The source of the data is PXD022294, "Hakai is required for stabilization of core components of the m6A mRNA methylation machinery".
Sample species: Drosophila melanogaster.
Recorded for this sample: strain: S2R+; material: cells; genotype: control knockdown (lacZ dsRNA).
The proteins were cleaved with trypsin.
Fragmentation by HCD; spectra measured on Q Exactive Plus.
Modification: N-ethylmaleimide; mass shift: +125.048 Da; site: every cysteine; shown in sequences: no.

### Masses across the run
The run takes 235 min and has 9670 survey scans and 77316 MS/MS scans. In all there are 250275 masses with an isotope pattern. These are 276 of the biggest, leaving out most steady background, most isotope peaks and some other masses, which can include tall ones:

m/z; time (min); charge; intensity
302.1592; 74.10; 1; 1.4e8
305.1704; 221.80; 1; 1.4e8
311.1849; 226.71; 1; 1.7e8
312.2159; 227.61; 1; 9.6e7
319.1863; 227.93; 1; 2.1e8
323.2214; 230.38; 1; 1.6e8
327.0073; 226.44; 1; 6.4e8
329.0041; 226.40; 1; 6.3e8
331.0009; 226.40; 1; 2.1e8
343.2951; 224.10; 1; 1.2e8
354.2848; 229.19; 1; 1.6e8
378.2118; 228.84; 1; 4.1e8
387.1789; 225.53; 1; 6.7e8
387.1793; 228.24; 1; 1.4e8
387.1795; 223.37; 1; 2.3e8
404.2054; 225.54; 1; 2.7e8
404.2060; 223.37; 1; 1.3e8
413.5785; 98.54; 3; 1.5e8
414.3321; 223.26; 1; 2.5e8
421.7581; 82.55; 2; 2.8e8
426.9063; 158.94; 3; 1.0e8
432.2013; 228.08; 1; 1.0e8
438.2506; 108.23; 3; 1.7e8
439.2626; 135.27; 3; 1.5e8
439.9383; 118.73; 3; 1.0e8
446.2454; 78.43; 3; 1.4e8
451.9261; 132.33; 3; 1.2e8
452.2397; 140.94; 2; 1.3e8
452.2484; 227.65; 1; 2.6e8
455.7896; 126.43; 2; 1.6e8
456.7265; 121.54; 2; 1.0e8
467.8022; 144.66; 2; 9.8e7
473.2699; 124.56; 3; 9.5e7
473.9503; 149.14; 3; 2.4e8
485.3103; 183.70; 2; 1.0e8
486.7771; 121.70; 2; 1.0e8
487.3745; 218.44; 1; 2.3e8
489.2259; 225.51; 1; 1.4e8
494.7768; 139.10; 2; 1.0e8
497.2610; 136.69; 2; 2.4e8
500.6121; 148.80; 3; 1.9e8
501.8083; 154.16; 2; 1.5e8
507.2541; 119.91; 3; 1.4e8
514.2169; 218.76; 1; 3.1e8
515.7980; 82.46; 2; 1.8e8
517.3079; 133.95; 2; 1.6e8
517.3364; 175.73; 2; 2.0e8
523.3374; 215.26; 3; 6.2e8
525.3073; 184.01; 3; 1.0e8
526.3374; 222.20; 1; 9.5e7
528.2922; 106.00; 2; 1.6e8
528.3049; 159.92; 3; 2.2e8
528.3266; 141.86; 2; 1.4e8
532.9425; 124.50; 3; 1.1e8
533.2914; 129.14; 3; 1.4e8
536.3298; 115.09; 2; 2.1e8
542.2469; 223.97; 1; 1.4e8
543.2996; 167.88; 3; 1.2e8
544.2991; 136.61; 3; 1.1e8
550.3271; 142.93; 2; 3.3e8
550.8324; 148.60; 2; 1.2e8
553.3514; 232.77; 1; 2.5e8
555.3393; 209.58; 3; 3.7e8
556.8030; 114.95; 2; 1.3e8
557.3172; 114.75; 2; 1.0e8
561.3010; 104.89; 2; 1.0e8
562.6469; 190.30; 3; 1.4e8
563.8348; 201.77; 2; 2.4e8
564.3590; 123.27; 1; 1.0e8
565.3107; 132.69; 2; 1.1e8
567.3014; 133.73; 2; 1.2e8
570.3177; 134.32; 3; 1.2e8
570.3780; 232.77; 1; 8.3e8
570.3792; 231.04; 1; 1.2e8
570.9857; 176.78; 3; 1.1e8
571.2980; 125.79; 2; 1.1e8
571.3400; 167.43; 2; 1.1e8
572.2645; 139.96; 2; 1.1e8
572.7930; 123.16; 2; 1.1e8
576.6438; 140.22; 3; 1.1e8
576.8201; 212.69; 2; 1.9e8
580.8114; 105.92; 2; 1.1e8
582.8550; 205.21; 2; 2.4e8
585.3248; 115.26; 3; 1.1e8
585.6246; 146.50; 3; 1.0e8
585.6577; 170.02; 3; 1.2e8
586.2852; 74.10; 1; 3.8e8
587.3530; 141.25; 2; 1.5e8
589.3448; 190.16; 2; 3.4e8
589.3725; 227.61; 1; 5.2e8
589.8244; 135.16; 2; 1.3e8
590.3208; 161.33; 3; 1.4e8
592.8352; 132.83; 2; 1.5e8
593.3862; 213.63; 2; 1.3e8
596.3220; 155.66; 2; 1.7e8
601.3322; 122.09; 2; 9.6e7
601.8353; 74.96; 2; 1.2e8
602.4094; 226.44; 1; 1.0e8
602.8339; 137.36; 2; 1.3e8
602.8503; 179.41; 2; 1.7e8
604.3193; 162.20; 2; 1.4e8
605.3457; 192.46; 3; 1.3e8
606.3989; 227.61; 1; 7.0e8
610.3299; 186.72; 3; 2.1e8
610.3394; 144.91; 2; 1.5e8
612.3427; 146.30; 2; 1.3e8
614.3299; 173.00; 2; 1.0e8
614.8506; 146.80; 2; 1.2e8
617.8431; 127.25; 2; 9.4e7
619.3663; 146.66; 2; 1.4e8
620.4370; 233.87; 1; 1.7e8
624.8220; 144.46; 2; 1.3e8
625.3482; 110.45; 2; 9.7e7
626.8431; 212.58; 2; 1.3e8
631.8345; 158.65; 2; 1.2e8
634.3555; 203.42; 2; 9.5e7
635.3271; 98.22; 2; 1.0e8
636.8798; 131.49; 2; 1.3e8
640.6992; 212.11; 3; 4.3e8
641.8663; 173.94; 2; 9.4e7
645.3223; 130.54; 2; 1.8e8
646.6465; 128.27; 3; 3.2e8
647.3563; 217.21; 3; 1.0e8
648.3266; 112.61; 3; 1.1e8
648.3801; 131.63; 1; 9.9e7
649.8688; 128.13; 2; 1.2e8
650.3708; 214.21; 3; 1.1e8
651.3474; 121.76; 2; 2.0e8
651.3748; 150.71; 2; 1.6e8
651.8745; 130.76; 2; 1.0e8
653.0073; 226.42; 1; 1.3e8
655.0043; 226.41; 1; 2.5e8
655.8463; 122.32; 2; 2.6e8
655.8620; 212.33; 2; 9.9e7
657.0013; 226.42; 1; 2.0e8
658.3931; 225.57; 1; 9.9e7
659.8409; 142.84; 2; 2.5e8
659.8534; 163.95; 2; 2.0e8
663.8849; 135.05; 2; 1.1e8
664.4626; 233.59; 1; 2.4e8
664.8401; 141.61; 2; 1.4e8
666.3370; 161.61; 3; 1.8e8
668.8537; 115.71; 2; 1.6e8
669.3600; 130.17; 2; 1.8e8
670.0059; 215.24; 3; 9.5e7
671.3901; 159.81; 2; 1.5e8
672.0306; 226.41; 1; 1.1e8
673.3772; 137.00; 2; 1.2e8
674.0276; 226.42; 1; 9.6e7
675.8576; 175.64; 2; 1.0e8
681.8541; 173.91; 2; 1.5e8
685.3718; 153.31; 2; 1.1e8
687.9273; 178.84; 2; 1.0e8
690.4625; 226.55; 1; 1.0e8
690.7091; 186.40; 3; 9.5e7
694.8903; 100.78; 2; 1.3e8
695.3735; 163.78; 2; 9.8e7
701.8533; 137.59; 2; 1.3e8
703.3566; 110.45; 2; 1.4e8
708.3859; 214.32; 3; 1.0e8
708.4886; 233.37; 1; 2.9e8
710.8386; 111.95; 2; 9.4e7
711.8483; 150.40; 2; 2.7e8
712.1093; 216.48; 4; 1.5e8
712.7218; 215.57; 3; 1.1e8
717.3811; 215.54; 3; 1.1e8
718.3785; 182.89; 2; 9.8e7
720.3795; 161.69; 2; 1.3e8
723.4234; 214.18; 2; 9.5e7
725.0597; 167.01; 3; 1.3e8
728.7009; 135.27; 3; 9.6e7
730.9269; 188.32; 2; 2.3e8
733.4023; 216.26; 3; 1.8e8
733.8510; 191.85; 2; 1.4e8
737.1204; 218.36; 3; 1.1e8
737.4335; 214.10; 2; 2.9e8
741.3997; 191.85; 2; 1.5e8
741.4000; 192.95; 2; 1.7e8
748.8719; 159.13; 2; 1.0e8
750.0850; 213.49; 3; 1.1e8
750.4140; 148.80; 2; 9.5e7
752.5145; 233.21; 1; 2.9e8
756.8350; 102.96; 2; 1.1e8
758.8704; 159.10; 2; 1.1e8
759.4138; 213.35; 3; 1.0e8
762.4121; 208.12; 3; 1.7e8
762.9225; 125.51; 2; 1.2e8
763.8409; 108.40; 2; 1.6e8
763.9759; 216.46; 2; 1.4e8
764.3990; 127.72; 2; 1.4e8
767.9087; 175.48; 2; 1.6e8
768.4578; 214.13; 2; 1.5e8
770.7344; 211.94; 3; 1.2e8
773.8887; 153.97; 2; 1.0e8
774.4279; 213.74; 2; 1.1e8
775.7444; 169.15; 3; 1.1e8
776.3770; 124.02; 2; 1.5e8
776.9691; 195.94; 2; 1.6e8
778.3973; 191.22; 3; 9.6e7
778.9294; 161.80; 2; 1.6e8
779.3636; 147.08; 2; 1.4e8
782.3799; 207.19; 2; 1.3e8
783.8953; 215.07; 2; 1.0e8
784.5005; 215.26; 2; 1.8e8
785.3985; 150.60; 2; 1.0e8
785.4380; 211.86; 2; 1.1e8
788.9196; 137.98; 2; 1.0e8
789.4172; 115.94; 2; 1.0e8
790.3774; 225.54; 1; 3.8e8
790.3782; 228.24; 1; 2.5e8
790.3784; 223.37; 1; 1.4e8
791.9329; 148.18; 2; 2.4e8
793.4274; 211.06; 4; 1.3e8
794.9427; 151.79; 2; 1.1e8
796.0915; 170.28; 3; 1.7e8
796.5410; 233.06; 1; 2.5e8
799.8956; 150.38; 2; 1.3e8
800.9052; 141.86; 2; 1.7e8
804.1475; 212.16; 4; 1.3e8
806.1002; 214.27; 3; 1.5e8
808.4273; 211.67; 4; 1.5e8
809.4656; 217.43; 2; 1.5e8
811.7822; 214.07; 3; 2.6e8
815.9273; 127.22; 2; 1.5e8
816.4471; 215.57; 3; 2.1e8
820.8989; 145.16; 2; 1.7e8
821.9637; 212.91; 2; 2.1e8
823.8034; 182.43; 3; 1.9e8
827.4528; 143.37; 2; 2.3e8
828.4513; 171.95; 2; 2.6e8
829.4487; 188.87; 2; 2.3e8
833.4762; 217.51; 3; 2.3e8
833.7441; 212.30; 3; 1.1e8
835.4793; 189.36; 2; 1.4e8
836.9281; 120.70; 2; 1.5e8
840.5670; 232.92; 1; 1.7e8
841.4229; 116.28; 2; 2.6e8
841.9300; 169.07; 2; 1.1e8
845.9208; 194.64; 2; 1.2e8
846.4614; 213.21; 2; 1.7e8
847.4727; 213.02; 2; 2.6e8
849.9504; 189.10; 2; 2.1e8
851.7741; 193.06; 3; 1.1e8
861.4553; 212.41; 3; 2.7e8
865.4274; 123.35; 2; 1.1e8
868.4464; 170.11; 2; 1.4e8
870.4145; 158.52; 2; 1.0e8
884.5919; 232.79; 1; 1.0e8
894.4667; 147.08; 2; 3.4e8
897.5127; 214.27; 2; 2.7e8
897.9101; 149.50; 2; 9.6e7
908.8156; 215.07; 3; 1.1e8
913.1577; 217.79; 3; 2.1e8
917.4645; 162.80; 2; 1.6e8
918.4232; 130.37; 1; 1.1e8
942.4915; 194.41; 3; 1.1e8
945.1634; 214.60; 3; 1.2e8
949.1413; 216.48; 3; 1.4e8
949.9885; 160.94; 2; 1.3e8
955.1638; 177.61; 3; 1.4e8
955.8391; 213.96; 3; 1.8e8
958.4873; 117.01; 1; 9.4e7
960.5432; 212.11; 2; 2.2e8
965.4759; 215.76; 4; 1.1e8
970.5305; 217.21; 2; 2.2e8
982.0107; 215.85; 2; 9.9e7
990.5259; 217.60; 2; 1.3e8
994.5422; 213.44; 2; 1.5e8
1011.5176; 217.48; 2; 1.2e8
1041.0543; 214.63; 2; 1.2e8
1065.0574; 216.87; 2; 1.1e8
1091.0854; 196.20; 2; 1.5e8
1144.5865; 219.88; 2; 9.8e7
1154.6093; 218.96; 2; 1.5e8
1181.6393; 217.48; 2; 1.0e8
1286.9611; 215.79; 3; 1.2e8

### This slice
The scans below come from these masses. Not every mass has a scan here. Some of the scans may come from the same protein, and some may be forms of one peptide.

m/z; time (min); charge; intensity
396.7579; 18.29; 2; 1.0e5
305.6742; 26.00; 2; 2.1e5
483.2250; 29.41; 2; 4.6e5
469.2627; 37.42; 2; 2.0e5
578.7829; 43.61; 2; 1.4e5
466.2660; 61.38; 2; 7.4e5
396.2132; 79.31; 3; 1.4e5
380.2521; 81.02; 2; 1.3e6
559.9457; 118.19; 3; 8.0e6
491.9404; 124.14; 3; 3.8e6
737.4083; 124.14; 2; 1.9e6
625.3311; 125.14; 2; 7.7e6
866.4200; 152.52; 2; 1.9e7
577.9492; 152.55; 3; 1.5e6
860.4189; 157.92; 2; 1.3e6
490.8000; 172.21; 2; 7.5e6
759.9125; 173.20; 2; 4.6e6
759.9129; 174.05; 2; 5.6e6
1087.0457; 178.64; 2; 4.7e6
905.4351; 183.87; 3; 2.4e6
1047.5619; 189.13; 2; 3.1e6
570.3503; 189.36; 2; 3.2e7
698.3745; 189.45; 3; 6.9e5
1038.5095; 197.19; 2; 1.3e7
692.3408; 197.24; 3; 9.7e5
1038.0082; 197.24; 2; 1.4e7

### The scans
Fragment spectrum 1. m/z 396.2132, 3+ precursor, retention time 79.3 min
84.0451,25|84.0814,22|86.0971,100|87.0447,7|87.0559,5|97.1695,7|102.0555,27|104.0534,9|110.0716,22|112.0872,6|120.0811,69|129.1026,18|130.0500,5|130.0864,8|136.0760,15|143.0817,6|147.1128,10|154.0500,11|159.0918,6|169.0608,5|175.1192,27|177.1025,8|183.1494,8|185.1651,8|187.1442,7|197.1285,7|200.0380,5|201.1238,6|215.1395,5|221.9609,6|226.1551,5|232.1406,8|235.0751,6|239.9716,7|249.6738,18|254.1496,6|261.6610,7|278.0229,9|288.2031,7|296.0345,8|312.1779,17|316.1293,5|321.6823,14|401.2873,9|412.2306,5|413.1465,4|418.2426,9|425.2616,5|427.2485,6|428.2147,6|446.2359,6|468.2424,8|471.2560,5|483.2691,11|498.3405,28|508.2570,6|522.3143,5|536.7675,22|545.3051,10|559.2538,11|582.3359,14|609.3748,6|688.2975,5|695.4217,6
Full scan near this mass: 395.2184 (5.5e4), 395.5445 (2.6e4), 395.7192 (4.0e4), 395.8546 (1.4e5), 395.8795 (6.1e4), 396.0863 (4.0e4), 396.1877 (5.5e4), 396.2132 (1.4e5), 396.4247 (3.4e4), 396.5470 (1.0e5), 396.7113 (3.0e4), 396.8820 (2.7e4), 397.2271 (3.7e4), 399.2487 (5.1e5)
Peak identities:
  147.1128 y1+
  412.2306 y3+
  483.2691 y4+
  582.3359 y5+
  695.4217 y6+
  427.2485 y8++
  129.1026 y1-H2O+
  130.0864 y1-NH3+
  418.2426 y8-H2O++
  169.0608 b2-H2O+
  316.1293 b3-H2O+
  102.0555 a1+
  84.0451 imm(E-H2O)
  84.0814 imm(K-NH3)
  86.0971 imm(L/I)
  110.0716 imm(H)
  120.0811 imm(F)
Leading candidate: EGFGTLVAHQK 0.99

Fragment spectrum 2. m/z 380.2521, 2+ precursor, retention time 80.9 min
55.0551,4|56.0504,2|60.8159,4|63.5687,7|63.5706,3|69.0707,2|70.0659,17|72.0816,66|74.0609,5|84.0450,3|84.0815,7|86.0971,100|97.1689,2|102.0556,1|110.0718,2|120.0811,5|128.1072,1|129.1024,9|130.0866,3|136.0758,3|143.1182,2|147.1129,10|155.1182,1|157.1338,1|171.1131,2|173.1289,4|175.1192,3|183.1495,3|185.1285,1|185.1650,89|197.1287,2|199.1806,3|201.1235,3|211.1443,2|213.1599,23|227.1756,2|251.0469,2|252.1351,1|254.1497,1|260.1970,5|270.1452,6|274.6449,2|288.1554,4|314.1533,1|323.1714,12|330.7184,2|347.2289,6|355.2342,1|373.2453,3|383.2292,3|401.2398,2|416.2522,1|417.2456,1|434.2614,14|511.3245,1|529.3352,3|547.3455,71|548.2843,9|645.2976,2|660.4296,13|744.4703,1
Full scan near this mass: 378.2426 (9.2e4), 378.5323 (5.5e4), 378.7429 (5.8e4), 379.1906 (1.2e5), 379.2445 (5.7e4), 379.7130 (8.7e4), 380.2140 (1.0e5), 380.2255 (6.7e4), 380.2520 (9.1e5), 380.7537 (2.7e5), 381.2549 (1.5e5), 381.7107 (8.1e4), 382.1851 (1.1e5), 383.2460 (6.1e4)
Peak identities:
  147.1129 y1+
  260.1970 y2+
  347.2289 y3+
  434.2614 y4+
  547.3455 y5+
  660.4296 y6+
  330.7184 y6++
  213.1599 b2+
  129.1024 y1-H2O+
  130.0866 y1-NH3+
  416.2522 y4-H2O+
  529.3352 y5-H2O+
  185.1650 a2+
  173.1289 int. IS-CO
  199.1806 int. II-CO
  201.1235 int. IS
  227.1756 int. II
  270.1452 int. ISS-H2O
  288.1554 int. ISS
  401.2398 int. IISS
  72.0816 imm(V)
  84.0815 imm(K-NH3)
  86.0971 imm(L/I)
Leading candidate: VIISSLK 0.95

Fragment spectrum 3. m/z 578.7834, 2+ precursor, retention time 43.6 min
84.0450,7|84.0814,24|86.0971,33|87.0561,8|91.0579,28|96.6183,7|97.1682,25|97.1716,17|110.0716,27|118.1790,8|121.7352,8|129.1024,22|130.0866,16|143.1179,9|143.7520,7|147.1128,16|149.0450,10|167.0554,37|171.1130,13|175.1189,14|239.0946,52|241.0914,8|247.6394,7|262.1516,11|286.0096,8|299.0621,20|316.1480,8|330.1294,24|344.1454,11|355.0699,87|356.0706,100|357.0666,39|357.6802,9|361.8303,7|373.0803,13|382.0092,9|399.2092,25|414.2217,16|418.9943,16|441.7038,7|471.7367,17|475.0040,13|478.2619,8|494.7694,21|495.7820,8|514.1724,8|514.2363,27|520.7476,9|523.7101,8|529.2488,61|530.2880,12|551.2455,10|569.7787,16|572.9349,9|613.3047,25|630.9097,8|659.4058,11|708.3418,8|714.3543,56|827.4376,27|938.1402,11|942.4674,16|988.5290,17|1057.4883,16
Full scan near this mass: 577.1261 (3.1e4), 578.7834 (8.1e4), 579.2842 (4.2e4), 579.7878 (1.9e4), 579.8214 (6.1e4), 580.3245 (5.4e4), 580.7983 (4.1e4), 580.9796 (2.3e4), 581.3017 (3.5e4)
Peak identities: -
Leading candidate: unassigned

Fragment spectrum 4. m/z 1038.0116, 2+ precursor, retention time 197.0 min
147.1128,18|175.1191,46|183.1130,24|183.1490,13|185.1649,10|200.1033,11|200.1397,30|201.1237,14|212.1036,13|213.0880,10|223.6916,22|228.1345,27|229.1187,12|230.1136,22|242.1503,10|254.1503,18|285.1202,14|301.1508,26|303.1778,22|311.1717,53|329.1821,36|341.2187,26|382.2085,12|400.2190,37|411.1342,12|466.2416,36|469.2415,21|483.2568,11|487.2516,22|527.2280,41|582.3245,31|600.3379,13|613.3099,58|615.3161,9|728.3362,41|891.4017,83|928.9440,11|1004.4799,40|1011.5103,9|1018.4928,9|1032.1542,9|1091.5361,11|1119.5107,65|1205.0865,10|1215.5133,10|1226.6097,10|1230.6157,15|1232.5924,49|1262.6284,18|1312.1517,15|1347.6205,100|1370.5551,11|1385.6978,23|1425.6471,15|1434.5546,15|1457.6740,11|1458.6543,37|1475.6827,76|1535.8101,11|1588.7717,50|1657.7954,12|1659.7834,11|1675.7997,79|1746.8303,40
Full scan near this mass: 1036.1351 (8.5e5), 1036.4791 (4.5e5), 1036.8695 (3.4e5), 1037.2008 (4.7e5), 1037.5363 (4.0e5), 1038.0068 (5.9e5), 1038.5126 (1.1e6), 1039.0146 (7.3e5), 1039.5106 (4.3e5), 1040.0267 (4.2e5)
Peak identities:
  175.1191 y1+
  303.1778 y2+
  466.2416 y3+
  613.3099 y4+
  728.3362 y5+
  891.4017 y6+
  1004.4799 y7+
  1119.5107 y8+
  1232.5924 y9+
  1347.6205 y10+
  1475.6827 y11+
  1588.7717 y12+
  1675.7997 y13+
  1746.8303 y14+
  201.1237 b2+
  329.1821 b3+
  400.2190 b4+
  487.2516 b5+
  600.3379 b6+
  1457.6740 y11-H2O+
  1458.6543 y11-NH3+
  1657.7954 y13-H2O+
  928.9440 y15-H2O++
  183.1130 b2-H2O+
  311.1717 b3-H2O+
  382.2085 b4-H2O+
  469.2415 b5-H2O+
  582.3245 b6-H2O+
  200.1033 int. QA
  212.1036 int. TQ-H2O
  229.1187 int. DL
  230.1136 int. TQ
  242.1503 int. LQ
  301.1508 int. TQA
Leading candidate: VTQASLQDLDIYDFYQR 0.99

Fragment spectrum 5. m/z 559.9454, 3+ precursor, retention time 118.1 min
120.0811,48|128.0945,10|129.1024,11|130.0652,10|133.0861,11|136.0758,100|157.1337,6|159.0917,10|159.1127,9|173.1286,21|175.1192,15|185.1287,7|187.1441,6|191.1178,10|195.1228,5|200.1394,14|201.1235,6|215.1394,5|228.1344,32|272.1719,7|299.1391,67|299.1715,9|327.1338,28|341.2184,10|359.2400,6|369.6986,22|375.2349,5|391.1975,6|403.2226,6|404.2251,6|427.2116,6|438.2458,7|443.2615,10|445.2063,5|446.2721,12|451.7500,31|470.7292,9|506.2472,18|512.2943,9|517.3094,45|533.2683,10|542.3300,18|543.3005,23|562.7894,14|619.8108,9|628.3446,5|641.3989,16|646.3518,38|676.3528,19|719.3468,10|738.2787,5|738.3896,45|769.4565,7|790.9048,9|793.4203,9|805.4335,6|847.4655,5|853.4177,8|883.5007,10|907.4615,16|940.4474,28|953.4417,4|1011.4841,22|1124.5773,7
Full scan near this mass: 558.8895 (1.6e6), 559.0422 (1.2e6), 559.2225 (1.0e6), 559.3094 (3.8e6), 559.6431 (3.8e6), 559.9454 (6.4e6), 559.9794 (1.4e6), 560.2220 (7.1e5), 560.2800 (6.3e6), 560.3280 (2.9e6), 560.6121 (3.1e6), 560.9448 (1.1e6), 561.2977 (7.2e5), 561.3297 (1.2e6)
Peak identities:
  175.1192 y1+
  375.2349 y3+
  512.2943 y4+
  369.6986 y6++
  853.4177 y7+
  427.2116 y7++
  470.7292 y8++
  1011.4841 y9+
  506.2472 y9++
  1124.5773 y10+
  562.7894 y10++
  619.8108 y11++
  676.3528 y12++
  327.1338 b2+
  738.3896 b6+
  940.4474 b8+
  299.1391 a2+
  157.1337 int. LA-CO
  173.1286 int. TV-CO
  185.1287 int. LA
  200.1394 int. LN-CO
  201.1235 int. TV
  228.1344 int. LN
  299.1715 int. NLA
  341.2184 int. LNL
  391.1975 int. YLN
  136.0758 imm(Y)
Leading candidate: YYLNLASDPEHTVR 0.99

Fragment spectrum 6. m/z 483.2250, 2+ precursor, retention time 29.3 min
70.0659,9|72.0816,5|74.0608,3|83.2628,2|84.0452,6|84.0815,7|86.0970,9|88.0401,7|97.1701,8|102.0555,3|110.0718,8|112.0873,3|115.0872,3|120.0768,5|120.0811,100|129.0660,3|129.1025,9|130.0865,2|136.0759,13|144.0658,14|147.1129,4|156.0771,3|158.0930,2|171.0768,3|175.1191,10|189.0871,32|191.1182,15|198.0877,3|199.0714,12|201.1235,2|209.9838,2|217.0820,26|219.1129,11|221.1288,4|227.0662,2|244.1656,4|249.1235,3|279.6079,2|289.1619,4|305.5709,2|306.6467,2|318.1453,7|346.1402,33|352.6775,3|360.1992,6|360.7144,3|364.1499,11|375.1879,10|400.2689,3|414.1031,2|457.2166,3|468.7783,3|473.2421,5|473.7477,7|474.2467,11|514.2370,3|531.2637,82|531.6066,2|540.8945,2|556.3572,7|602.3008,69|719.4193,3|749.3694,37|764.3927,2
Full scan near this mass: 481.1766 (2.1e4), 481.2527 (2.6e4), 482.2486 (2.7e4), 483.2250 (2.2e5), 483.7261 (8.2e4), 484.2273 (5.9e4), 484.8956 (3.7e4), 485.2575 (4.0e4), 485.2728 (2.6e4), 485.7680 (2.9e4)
Peak identities:
  175.1191 y1+
  289.1619 y2+
  360.1992 y3+
  474.2467 y4+
  531.2637 y5+
  602.3008 y6+
  749.3694 y7+
  375.1879 y7++
  217.0820 b2+
  364.1499 b3+
  158.0930 y1-NH3+
  457.2166 y4-NH3+
  514.2370 y5-NH3+
  199.0714 b2-H2O+
  346.1402 b3-H2O+
  88.0401 a1+
  189.0871 a2+
  129.0660 int. AG
  191.1182 int. FA-CO
  219.1129 int. FA
  221.1288 int. TF-CO
  249.1235 int. TF
  74.0608 imm(T)
  112.0873 imm(R-NH3)
  120.0811 imm(F)
Leading candidate: DTFAGNANR 0.99

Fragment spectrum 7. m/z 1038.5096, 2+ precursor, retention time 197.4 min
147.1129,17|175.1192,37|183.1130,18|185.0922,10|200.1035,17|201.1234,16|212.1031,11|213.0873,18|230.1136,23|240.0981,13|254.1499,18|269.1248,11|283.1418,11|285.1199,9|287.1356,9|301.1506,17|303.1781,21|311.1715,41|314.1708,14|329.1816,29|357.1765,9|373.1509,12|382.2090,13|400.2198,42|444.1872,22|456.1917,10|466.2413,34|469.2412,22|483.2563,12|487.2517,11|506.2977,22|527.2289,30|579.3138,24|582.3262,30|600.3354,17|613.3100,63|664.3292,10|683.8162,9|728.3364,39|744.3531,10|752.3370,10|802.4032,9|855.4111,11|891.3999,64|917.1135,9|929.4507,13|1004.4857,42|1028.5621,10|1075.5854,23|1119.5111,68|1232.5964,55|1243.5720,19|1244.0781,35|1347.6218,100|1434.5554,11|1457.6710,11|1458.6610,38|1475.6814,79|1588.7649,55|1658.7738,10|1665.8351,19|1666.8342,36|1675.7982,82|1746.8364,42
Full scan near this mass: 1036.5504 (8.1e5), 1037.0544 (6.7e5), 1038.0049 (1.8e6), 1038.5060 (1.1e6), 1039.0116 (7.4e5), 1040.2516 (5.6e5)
Peak identities:
  175.1192 y1+
  303.1781 y2+
  466.2413 y3+
  613.3100 y4+
  728.3364 y5+
  891.3999 y6+
  1004.4857 y7+
  1119.5111 y8+
  1232.5964 y9+
  1347.6218 y10+
  1475.6814 y11+
  1588.7649 y12+
  1675.7982 y13+
  1746.8364 y14+
  201.1234 b2+
  329.1816 b3+
  400.2198 b4+
  487.2517 b5+
  600.3354 b6+
  1457.6710 y11-H2O+
  1458.6610 y11-NH3+
  1658.7738 y13-NH3+
  183.1130 b2-H2O+
  311.1715 b3-H2O+
  382.2090 b4-H2O+
  469.2412 b5-H2O+
  582.3262 b6-H2O+
  200.1035 int. QA
  212.1031 int. TQ-H2O
  230.1136 int. TQ
  269.1248 int. QAS-H2O
  283.1418 int. TQA-H2O
  287.1356 int. QAS
  301.1506 int. TQA
  357.1765 int. LQD
Leading candidate: VTQASLQDLDIYDFYQR as its M+1 isotope 0.99

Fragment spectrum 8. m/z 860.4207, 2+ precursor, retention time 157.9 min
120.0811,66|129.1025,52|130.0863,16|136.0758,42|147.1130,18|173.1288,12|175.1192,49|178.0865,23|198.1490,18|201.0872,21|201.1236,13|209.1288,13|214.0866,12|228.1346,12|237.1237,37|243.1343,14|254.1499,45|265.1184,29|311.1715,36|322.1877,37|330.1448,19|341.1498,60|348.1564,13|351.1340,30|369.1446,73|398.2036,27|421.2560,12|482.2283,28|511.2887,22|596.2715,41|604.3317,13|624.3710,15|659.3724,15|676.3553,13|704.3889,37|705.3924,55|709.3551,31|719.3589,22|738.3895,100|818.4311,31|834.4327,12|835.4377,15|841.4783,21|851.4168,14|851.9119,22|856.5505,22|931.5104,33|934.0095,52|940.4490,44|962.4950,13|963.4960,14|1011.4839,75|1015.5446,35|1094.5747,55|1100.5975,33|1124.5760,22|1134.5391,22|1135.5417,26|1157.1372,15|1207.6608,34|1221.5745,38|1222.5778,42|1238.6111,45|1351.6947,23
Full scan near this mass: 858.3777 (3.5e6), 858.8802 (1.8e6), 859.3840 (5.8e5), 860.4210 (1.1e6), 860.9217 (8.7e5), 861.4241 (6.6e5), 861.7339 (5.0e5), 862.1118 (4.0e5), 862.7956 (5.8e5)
Relative to scan 5, the neutral mass is about 42.01 Da heavier. The peaks in common include that scan's y1+, y9+, y10+ and y12++. Moved by the same mass: that scan's b2+ to 369.1446.
Peak identities:
  175.1192 y1+
  738.3895 y6+
  940.4490 y8+
  1011.4839 y9+
  1124.5760 y10+
  1238.6111 y11+
  1351.6947 y12+
  676.3553 y12++
  369.1446 b2+
  482.2283 b3+
  596.2715 b4+
  709.3551 b5+
  351.1340 b2-H2O+
  178.0865 a1+
  341.1498 a2+
  851.4168 precursor-H2O++
  851.9119 precursor-NH3++
  136.0758 imm(Y)
Leading candidate: (+42.01)-YYLNLASDPEHTVR 0.80

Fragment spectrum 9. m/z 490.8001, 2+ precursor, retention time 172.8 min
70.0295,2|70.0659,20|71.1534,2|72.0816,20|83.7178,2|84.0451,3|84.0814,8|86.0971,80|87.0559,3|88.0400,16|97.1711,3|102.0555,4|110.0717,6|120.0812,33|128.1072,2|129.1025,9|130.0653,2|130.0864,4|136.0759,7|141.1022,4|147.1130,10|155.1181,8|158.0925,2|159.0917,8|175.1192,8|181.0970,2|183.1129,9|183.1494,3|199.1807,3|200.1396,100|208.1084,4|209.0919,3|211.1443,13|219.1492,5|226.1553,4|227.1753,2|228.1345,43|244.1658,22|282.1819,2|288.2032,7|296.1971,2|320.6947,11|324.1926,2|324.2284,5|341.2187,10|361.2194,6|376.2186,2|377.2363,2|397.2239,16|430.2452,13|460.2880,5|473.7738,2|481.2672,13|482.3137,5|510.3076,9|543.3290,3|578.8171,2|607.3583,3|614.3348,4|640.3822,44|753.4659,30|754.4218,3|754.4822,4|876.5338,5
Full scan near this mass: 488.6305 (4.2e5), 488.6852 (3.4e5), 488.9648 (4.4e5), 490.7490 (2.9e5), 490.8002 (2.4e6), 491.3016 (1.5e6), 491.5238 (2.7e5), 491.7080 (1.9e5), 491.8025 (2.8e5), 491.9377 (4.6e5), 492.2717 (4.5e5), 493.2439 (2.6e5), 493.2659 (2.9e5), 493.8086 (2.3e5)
Peak identities:
  147.1130 y1+
  244.1658 y2+
  430.2452 y3+
  543.3290 y4+
  640.3822 y5+
  320.6947 y5++
  753.4659 y6+
  377.2363 y6++
  228.1345 b2+
  341.2187 b3+
  129.1025 y1-H2O+
  130.0864 y1-NH3+
  226.1553 y2-H2O+
  324.1926 b3-NH3+
  87.0559 a1+
  200.1396 a2+
  183.1494 int. LP-CO
  199.1807 int. IL-CO
  211.1443 int. LP
  227.1753 int. IL
  324.2284 int. ILP
  397.2239 int. PLW
  510.3076 int. LPLW
  70.0659 imm(P)
  84.0814 imm(K-NH3)
  86.0971 imm(L/I)
  159.0917 imm(W)
Leading candidate: NILPLWPK 0.99

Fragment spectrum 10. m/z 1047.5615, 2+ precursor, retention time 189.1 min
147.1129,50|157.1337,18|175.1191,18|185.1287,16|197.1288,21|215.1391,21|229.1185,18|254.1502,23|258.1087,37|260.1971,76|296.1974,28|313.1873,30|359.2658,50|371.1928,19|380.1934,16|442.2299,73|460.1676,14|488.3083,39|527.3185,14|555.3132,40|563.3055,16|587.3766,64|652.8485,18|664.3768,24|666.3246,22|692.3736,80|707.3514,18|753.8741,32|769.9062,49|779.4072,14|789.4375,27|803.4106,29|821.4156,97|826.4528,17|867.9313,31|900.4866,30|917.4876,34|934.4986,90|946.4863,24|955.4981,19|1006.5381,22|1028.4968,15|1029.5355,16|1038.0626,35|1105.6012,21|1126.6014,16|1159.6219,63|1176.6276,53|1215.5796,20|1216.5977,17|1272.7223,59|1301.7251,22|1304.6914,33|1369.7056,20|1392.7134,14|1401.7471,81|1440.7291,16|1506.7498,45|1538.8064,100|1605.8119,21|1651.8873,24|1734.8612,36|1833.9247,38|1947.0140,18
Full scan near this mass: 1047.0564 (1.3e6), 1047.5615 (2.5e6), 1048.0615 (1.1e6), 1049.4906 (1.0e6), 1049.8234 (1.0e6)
Peak identities:
  147.1129 y1+
  260.1971 y2+
  359.2658 y3+
  488.3083 y4+
  587.3766 y5+
  789.4375 y7+
  917.4876 y8+
  1159.6219 y10+
  1401.7471 y12+
  1538.8064 y13+
  769.9062 y13++
  1651.8873 y14+
  826.4528 y14++
  185.1287 b2+
  313.1873 b3+
  442.2299 b4+
  555.3132 b5+
  692.3736 b6+
  821.4156 b7+
  934.4986 b8+
  1176.6276 b10+
  1304.6914 b11+
  652.8485 b11++
  1506.7498 b13+
  753.8741 b13++
  1605.8119 b14+
  803.4106 b14++
  1734.8612 b15+
  867.9313 b15++
  1833.9247 b16+
  1947.0140 b17+
  946.4863 y16-NH3++
  157.1337 a2+
  527.3185 a5+
  664.3768 a6+
  1038.0626 precursor-H2O++
  229.1185 int. VE
  258.1087 int. QE
  371.1928 int. LQE
  380.1934 int. ELH
  460.1676 int. EQSD
Leading candidate: ALQELHELIEQSDVEVLK as its M+1 isotope 0.99

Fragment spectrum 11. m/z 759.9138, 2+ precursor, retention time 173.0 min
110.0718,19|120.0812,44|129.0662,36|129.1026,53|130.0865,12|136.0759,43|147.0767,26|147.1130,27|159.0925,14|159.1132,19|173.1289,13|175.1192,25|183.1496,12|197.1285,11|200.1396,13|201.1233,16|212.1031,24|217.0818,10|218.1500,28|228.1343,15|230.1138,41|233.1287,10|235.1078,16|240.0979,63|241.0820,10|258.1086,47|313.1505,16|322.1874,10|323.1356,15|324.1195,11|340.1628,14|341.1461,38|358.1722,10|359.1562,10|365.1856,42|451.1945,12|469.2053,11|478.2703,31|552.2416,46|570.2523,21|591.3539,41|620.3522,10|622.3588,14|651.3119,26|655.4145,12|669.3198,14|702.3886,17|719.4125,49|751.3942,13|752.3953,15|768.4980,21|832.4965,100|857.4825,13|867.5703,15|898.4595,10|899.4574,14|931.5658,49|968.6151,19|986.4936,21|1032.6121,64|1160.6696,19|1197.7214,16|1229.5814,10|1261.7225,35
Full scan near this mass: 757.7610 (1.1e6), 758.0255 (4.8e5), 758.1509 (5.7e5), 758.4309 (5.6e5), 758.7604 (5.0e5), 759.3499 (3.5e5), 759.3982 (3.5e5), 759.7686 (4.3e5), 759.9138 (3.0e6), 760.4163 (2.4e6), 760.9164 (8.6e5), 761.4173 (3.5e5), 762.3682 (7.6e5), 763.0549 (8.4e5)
Peak identities:
  147.1130 y1+
  218.1500 y2+
  365.1856 y3+
  478.2703 y4+
  591.3539 y5+
  719.4125 y6+
  832.4965 y7+
  931.5658 y8+
  1032.6121 y9+
  1160.6696 y10+
  1261.7225 y11+
  258.1086 b2+
  359.1562 b3+
  129.1026 y1-H2O+
  130.0865 y1-NH3+
  200.1396 y2-H2O+
  201.1233 y2-NH3+
  655.4145 y6-CH4SO+
  702.3886 y6-NH3+
  768.4980 y7-CH4SO+
  867.5703 y8-CH4SO+
  968.6151 y9-CH4SO+
  1197.7214 y11-CH4SO+
  622.3588 y11-H2O++
  240.0979 b2-H2O+
  241.0820 b2-NH3+
  341.1461 b3-H2O+
  469.2053 b4-H2O+
  570.2523 b5-H2O+
  669.3198 b6-H2O+
  230.1138 a2+
  751.3942 precursor-NH3++
  340.1628 int. QTQ-H2O
  358.1722 int. QTQ
Leading candidate: EQTQTVLQLLM(+15.99)AK 0.99

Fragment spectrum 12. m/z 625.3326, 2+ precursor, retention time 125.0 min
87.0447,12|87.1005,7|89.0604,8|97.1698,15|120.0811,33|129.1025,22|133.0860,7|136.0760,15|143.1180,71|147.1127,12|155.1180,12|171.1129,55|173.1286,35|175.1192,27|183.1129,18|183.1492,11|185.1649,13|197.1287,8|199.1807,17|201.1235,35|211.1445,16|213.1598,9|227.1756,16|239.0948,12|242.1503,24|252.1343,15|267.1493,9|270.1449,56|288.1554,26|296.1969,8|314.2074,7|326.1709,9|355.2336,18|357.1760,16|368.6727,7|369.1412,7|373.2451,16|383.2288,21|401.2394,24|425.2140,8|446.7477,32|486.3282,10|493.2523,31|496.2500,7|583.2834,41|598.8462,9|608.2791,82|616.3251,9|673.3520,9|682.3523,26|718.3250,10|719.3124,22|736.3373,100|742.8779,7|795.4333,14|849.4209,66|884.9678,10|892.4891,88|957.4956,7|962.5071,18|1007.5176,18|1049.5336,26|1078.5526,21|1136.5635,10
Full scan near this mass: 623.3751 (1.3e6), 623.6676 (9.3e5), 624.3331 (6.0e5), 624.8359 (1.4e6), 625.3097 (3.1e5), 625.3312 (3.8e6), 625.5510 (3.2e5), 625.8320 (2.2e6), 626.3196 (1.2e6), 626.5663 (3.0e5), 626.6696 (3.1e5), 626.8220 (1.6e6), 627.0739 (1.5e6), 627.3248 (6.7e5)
Peak identities:
  175.1192 y1+
  493.2523 y4+
  608.2791 y5+
  736.3373 y6+
  368.6727 y6++
  849.4209 y7+
  425.2140 y7++
  962.5071 y8+
  1049.5336 y9+
  1136.5635 y10+
  201.1235 b2+
  288.1554 b3+
  401.2394 b4+
  719.3124 y6-NH3+
  183.1129 b2-H2O+
  270.1449 b3-H2O+
  383.2288 b4-H2O+
  173.1286 a2+
  373.2451 a4+
  616.3251 precursor-H2O++
  199.1807 int. LL-CO
  227.1756 int. LL
  242.1503 int. LQ
  296.1969 int. SLL-H2O
  314.2074 int. SLL
  355.2336 int. LLQ
  357.1760 int. LQN(+0.98)
  120.0811 imm(F)
Leading candidate: LSSLLQN(+0.98)GFNR 0.98

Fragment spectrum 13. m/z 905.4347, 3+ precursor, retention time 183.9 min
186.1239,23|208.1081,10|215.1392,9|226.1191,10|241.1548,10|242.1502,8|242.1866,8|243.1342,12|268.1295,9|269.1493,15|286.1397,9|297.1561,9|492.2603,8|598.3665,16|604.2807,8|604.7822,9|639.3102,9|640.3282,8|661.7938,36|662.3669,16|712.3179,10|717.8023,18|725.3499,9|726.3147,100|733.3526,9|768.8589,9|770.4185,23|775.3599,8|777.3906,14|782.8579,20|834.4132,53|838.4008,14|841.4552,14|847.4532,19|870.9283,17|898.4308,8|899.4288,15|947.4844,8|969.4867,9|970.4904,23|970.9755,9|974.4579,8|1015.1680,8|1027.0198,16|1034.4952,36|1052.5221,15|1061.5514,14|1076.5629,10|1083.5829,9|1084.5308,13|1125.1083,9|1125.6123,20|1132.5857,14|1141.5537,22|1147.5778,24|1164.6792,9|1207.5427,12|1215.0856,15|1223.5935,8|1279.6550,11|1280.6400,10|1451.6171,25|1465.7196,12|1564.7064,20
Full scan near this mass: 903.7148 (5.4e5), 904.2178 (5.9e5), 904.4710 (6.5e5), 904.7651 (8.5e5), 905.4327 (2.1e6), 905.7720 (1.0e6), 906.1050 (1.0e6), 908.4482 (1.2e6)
Peak identities: -
Leading candidate: none found

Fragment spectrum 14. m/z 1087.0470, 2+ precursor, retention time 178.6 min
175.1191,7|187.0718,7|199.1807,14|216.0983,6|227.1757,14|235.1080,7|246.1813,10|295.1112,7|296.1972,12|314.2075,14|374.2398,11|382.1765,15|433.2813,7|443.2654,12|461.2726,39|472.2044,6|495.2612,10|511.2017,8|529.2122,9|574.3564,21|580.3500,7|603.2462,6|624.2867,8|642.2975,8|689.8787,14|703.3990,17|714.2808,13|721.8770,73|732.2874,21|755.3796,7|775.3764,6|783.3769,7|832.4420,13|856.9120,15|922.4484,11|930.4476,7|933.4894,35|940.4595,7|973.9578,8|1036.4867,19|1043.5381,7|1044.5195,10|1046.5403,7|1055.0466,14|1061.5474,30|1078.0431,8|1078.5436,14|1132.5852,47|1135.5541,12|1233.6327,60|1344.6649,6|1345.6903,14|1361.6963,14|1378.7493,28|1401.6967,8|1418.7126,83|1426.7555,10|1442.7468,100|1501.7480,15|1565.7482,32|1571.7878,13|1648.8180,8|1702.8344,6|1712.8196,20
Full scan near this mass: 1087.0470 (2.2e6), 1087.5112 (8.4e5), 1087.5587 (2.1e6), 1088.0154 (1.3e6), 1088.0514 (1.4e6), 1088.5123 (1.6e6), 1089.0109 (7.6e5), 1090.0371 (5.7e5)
Peak identities:
  246.1813 y2+
  374.2398 y3+
  574.3564 y5+
  703.3990 y6+
  832.4420 y7+
  933.4894 y8+
  1061.5474 y9+
  1132.5852 y10+
  1233.6327 y11+
  1361.6963 y12+
  1418.7126 y13+
  1565.7482 y14+
  783.3769 y14++
  856.9120 y15++
  930.4476 y16++
  973.9578 y17++
  227.1757 b2+
  314.2075 b3+
  461.2726 b4+
  755.3796 b6+
  940.4595 b8+
  1712.8196 b15+
  1043.5381 y9-H2O+
  1044.5195 y9-NH3+
  1344.6649 y12-NH3+
  1401.6967 y13-NH3+
  1501.7480 y14-CH4SO+
  1648.8180 y15-CH4SO+
  296.1972 b3-H2O+
  443.2654 b4-H2O+
  922.4484 b8-H2O+
  199.1807 a2+
  433.2813 a4+
  1055.0466 precursor-CH4SO++
  1078.0431 precursor-H2O++
  216.0983 int. SQ
  235.1080 int. SF
  295.1112 int. FM(+15.99)
  382.1765 int. SFF
  495.2612 int. LSFF
  529.2122 int. SFFM(+15.99)
  1078.5436 precursor-H2O++ M+1
Leading candidate: LLSFFM(+15.99)GQTAQTEELSQVK 0.99

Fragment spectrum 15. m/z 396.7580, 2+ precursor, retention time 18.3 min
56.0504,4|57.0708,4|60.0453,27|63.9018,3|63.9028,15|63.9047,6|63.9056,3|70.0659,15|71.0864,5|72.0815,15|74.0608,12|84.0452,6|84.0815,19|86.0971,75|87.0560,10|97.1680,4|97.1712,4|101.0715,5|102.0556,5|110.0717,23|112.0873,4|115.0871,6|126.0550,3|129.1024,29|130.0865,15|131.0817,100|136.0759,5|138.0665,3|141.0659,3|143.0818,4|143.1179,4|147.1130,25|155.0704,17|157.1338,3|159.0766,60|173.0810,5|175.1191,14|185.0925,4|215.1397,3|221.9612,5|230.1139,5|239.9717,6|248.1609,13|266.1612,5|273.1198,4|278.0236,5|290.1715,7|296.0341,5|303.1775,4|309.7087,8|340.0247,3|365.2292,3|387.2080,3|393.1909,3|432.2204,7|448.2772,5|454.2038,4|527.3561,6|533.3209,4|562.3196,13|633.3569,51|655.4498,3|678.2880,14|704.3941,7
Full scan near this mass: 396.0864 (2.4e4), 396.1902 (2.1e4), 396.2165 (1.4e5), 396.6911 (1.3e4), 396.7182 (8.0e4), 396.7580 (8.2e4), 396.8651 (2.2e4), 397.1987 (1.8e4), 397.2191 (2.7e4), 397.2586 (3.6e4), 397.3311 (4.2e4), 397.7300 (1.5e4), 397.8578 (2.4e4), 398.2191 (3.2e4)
Peak identities:
  147.1130 y1+
  527.3561 y5+
  655.4498 y6+
  266.1612 b2+
  365.2292 b3+
  533.3209 b5+
  129.1024 y1-H2O+
  130.0865 y1-NH3+
  70.0659 imm(P)
  72.0815 imm(V)
  84.0815 imm(K-NH3)
  86.0971 imm(L/I)
  110.0717 imm(H)
Leading candidate: HKVPAIK 0.95
Probably mixed in: SAANSLTK, charge 2, m/z 396.22; its peaks: b2+ 159.0766, b3+ 230.1139, y2+ 248.1609, y4+ 448.2772, y5+ 562.3196, y6+ 633.3569, y7+ 704.3941

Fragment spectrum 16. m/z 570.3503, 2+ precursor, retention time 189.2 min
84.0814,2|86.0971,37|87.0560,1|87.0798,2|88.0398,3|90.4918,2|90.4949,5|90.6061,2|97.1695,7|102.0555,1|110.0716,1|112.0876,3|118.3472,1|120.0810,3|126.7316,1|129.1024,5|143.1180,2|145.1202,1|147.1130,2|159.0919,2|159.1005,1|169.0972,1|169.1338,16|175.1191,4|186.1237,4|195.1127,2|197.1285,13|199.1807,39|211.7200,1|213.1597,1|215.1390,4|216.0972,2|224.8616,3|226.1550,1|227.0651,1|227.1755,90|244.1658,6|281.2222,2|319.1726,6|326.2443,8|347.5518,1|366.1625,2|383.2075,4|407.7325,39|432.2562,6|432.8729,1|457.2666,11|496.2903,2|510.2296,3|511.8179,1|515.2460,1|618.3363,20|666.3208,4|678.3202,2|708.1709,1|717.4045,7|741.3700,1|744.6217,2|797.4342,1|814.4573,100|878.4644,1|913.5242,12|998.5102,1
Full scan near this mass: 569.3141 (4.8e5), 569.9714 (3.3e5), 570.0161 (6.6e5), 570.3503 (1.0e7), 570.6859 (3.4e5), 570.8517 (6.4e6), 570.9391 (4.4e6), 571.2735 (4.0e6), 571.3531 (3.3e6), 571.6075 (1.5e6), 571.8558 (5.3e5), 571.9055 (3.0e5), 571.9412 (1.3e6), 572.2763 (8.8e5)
Peak identities:
  175.1191 y1+
  319.1726 y3+
  432.2562 y4+
  618.3363 y5+
  717.4045 y6+
  814.4573 y7+
  407.7325 y7++
  913.5242 y8+
  457.2666 y8++
  227.1755 b2+
  326.2443 b3+
  797.4342 y7-NH3+
  199.1807 a2+
  169.1338 int. VP-CO
  197.1285 int. VP
  213.1597 int. LV
  383.2075 int. PVW
  496.2903 int. PVWL
  86.0971 imm(L/I)
  112.0876 imm(R-NH3)
  159.0919 imm(W)
Leading candidate: LLVPVWLGSR 0.99

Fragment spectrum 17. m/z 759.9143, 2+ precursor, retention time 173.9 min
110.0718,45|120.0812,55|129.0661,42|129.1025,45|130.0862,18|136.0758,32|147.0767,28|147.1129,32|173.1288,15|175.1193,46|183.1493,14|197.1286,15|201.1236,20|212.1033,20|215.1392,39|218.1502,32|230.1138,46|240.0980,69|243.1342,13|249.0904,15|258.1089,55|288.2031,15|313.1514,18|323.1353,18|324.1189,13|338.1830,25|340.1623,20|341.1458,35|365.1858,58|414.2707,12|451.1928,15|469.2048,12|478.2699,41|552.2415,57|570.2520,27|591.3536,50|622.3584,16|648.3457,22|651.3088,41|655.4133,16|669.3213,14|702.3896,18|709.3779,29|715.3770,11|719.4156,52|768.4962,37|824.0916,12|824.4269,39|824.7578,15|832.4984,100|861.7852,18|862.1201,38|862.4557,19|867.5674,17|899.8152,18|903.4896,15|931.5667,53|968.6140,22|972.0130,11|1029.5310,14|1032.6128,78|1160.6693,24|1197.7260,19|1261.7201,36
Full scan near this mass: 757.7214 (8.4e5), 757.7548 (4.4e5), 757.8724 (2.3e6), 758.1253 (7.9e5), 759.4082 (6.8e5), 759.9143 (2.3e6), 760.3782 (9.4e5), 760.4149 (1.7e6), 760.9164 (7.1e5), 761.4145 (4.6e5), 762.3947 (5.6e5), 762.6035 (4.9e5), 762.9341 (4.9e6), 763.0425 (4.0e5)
Same precursor as scan 11. Shared peaks include that scan's y4+, y5+, y6+, y7+, y8+, y9+, y10+ and y11+.
Peak identities:
  147.1129 y1+
  218.1502 y2+
  365.1858 y3+
  478.2699 y4+
  591.3536 y5+
  719.4156 y6+
  832.4984 y7+
  931.5667 y8+
  1032.6128 y9+
  1160.6693 y10+
  1261.7201 y11+
  258.1089 b2+
  129.1025 y1-H2O+
  130.0862 y1-NH3+
  201.1236 y2-NH3+
  414.2707 y4-CH4SO+
  655.4133 y6-CH4SO+
  702.3896 y6-NH3+
  768.4962 y7-CH4SO+
  867.5674 y8-CH4SO+
  968.6140 y9-CH4SO+
  1197.7260 y11-CH4SO+
  622.3584 y11-H2O++
  240.0980 b2-H2O+
  341.1458 b3-H2O+
  469.2048 b4-H2O+
  570.2520 b5-H2O+
  669.3213 b6-H2O+
  230.1138 a2+
Leading candidate: EQTQTVLQLLM(+15.99)AK 0.99

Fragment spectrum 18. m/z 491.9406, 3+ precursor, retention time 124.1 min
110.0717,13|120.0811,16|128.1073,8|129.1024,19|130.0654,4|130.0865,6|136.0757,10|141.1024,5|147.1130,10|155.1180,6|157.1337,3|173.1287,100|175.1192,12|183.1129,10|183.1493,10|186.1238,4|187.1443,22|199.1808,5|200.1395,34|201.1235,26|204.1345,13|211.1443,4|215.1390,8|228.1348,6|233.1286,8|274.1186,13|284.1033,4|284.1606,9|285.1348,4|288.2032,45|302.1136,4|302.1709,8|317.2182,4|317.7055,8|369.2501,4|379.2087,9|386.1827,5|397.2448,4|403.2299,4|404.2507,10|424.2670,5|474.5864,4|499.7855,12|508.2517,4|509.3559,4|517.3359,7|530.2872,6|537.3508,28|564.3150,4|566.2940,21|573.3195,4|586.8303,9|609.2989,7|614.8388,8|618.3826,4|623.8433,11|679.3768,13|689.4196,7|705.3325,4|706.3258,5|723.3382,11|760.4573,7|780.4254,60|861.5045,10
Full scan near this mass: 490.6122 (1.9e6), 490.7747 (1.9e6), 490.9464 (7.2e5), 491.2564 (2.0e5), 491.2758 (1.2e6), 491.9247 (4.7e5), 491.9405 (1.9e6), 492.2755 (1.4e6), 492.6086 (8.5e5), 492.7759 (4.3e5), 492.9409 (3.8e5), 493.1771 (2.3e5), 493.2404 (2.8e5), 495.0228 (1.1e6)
Peak identities:
  147.1130 y1+
  204.1345 y2+
  317.2182 y3+
  404.2507 y4+
  517.3359 y5+
  618.3826 y6+
  689.4196 y7+
  760.4573 y8+
  861.5045 y9+
  499.7855 y10++
  573.3195 y11++
  623.8433 y12++
  228.1348 b2+
  129.1024 y1-H2O+
  130.0865 y1-NH3+
  186.1238 y2-H2O+
  564.3150 y11-H2O++
  614.8388 y12-H2O++
  200.1395 a2+
  284.1606 int. TLS-H2O
  302.1709 int. TLS
  386.1827 int. TFH
  110.0717 imm(H)
  120.0811 imm(F)
Leading candidate: NLTFHTAATLSIGK 0.99

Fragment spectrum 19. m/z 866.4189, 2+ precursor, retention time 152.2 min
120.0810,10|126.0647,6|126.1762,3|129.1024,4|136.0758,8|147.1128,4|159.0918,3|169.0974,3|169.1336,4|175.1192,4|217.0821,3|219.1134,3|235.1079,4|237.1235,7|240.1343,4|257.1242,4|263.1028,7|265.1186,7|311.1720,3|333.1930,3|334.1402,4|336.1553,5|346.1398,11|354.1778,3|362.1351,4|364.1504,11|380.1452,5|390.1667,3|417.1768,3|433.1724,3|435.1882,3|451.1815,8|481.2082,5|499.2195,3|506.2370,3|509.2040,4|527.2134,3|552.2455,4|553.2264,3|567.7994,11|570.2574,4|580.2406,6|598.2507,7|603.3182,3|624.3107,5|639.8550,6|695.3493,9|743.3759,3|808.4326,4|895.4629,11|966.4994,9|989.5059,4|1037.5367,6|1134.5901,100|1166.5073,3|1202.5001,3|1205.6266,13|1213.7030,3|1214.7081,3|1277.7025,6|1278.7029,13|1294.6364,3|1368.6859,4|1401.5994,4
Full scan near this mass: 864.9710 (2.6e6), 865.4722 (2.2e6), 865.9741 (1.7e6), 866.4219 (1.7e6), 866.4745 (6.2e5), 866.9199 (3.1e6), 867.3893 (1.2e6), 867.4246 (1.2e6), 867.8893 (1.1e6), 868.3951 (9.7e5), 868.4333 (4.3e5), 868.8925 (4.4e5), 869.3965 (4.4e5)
Peak identities:
  175.1192 y1+
  624.3107 y5+
  695.3493 y6+
  808.4326 y7+
  895.4629 y8+
  966.4994 y9+
  1037.5367 y10+
  1134.5901 y11+
  567.7994 y11++
  1205.6266 y12+
  603.3182 y12++
  1368.6859 y13+
  263.1028 b2+
  364.1504 b3+
  527.2134 b4+
  598.2507 b5+
  346.1398 b3-H2O+
  509.2040 b4-H2O+
  580.2406 b5-H2O+
  235.1079 a2+
  336.1553 a3+
  499.2195 a4+
  570.2574 a5+
  169.0974 int. AP
  217.0821 int. DT
  237.1235 int. TY-CO
  240.1343 int. APA
  265.1186 int. TY
  311.1720 int. APAA
  362.1351 int. DTY-H2O
  380.1452 int. DTY
  451.1815 int. DTYA
  120.0810 imm(F)
  136.0758 imm(Y)
Leading candidate: FDTYAPAASIASQSFR 0.99
Probably mixed in: SRFDALALDGTFYQK, charge 2, m/z 866.44; its peaks: y1+ 147.1128, b4+ 506.2370, y6+ 743.3759, b9+ 989.5059, b12+ 1294.6364

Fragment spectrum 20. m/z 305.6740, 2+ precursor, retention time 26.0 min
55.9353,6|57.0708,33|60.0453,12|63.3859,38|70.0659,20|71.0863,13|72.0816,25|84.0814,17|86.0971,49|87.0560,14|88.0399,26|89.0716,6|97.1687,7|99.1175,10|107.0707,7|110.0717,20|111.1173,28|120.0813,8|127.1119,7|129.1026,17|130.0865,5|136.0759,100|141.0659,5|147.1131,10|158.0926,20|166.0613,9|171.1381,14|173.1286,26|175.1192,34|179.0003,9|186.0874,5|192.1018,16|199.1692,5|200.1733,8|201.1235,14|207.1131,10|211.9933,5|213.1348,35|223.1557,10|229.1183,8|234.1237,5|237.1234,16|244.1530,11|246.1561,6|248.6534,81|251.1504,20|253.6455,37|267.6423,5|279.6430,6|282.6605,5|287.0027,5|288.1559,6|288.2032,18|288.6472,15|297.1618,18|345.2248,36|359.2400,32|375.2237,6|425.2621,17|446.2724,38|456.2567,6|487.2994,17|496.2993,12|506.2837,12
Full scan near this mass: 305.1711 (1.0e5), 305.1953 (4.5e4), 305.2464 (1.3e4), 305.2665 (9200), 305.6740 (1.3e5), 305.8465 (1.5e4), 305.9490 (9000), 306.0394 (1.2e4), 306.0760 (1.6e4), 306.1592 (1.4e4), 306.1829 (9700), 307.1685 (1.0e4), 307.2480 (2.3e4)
Peak identities: -
Leading candidate: not identified

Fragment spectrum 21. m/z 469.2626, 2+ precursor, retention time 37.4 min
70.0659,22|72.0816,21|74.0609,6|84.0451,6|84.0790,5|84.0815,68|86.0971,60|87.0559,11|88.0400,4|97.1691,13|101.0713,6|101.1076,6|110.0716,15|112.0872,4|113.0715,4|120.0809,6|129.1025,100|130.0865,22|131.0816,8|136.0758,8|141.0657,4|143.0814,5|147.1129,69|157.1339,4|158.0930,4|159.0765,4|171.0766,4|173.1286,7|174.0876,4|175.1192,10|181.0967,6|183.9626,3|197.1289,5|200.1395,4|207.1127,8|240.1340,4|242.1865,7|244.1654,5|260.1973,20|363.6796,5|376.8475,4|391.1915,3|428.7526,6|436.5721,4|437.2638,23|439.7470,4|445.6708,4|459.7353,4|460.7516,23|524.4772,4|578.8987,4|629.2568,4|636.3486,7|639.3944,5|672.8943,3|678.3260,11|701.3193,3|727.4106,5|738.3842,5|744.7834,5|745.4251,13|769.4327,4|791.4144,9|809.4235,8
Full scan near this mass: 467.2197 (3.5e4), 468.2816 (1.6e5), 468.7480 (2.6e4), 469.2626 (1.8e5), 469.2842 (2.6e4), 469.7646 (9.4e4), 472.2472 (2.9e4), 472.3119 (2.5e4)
Peak identities:
  147.1129 y1+
  260.1973 y2+
  738.3842 y6+
  809.4235 y7+
  200.1395 b2+
  678.3260 b6+
  791.4144 b7+
  129.1025 y1-H2O+
  130.0865 y1-NH3+
  242.1865 y2-H2O+
  745.4251 y7-CH4SO+
  727.4106 b7-CH4SO+
  101.1076 a1+
  437.2638 precursor-CH4SO++
  460.7516 precursor-NH3++
  70.0659 imm(P)
  84.0815 imm(K-NH3)
  86.0971 imm(L/I)
  136.0758 imm(Y)
Leading candidate: KAM(+15.99)APYLK 0.95

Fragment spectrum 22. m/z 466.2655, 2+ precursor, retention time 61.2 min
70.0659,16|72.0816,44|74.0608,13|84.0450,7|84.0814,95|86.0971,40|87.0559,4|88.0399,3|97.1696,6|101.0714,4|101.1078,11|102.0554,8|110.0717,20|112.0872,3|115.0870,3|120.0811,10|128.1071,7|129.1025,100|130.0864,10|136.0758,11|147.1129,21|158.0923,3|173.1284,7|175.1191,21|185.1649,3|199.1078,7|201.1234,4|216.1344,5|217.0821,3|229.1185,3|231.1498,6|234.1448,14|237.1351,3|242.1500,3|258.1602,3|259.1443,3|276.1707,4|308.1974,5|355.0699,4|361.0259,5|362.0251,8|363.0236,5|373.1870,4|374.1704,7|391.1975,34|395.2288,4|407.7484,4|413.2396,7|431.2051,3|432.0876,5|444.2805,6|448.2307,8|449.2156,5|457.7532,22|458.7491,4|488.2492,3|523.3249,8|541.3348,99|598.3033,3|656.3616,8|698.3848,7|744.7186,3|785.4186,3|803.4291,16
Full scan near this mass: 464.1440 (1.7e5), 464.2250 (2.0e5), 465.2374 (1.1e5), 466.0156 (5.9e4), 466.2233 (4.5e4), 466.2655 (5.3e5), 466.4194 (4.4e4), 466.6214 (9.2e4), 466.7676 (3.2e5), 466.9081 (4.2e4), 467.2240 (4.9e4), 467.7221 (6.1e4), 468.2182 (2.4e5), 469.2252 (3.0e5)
Peak identities:
  147.1129 y1+
  234.1448 y2+
  444.2805 y4+
  541.3348 y5+
  656.3616 y6+
  803.4291 y7+
  276.1707 b2+
  391.1975 b3+
  488.2492 b4+
  698.3848 b6+
  785.4186 b7+
  129.1025 y1-H2O+
  130.0864 y1-NH3+
  216.1344 y2-H2O+
  523.3249 y5-H2O+
  258.1602 b2-H2O+
  259.1443 b2-NH3+
  373.1870 b3-H2O+
  374.1704 b3-NH3+
  101.1078 a1+
  457.7532 precursor-NH3++
  173.1284 int. LS-CO
  201.1234 int. LS
  308.1974 int. PPL
  395.2288 int. PPLS
  70.0659 imm(P)
  84.0814 imm(K-NH3)
  86.0971 imm(L/I)
  88.0399 imm(D)
  120.0811 imm(F)
Leading candidate: KFDPPLSK 0.99

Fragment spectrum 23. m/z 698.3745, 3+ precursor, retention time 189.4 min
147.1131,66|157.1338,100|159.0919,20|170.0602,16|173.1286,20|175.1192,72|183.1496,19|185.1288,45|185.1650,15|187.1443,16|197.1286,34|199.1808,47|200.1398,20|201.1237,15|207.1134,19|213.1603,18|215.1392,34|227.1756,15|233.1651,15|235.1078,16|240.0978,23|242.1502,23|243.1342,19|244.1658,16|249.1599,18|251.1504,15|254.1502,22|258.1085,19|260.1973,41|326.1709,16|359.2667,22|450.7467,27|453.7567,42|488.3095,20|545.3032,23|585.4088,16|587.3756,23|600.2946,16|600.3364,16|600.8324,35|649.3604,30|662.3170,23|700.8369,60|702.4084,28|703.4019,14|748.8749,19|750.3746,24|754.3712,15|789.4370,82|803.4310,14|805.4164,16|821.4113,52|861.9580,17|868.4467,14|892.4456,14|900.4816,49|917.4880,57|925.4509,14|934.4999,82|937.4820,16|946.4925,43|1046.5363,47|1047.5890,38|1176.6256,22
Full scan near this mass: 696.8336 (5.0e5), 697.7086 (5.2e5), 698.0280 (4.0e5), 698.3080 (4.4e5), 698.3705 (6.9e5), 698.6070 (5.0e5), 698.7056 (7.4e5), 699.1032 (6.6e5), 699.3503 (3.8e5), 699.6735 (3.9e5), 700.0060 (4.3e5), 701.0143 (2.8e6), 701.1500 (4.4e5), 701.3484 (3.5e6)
Peak identities:
  147.1131 y1+
  260.1973 y2+
  359.2667 y3+
  488.3095 y4+
  587.3756 y5+
  702.4084 y6+
  789.4370 y7+
  917.4880 y8+
  1046.5363 y9+
  185.1288 b2+
  821.4113 b7+
  934.4999 b8+
  1047.5890 b9+
  1176.6256 b10+
  946.4925 y16-NH3++
  157.1338 a2+
  185.1650 int. VL-CO
  199.1808 int. LI-CO
  213.1603 int. VL
  215.1392 int. EL-CO
  227.1756 int. LI
  240.0978 int. QE-H2O
  242.1502 int. LQ
  243.1342 int. EL
  251.1504 int. LH
  258.1085 int. QE
Leading candidate: ALQELHELIEQSDVEVLK 0.99

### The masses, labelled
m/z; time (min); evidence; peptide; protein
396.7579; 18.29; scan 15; HKVPAIK; Ltn1
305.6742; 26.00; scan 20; not assigned; -
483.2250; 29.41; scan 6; DTFAGNANR; Ltn1
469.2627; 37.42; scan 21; KAM(+15.99)APYLK; Ltn1
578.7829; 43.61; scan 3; not assigned; -
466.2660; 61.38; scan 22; KFDPPLSK; Ltn1
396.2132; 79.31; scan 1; EGFGTLVAHQK; Ltn1
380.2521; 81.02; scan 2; VIISSLK; Ltn1
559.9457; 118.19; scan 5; YYLNLASDPEHTVR; Ltn1
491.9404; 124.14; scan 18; NLTFHTAATLSIGK; Ltn1
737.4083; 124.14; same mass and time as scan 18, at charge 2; NLTFHTAATLSIGK; Ltn1
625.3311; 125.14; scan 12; LSSLLQN(+0.98)GFNR; Ltn1
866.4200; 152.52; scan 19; FDTYAPAASIASQSFR; Ltn1
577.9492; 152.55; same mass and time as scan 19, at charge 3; FDTYAPAASIASQSFR; Ltn1
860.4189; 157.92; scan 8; (+42.01)-YYLNLASDPEHTVR (uncertain); Ltn1, if the peptide is right
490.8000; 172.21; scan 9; NILPLWPK; Ltn1
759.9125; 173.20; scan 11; EQTQTVLQLLM(+15.99)AK; Ltn1
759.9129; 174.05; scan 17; EQTQTVLQLLM(+15.99)AK; Ltn1
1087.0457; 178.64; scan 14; LLSFFM(+15.99)GQTAQTEELSQVK; Ltn1
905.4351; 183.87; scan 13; not assigned; -
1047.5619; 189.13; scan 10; ALQELHELIEQSDVEVLK as its M+1 isotope; Ltn1
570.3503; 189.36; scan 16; LLVPVWLGSR; Ltn1
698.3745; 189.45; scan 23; ALQELHELIEQSDVEVLK; Ltn1
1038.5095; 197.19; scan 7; VTQASLQDLDIYDFYQR as its M+1 isotope; Ltn1
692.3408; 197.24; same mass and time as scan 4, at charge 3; VTQASLQDLDIYDFYQR; Ltn1
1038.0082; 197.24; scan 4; VTQASLQDLDIYDFYQR; Ltn1

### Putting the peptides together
- Scans 1, 2, 4, 5, 6, 7, 9, 10, 11, 12, 14, 15, 16, 17, 18, 19, 21, 22 and 23: 16 peptides of E3 ubiquitin-protein ligase listerin (Ltn1, Q9VW09). These scans cover residues 89-141, 144-186, 205-218, 232-268, 275-281, 355-365, 381-397 and 409-416 of its 1747 residues. Scan 8 may belong here too.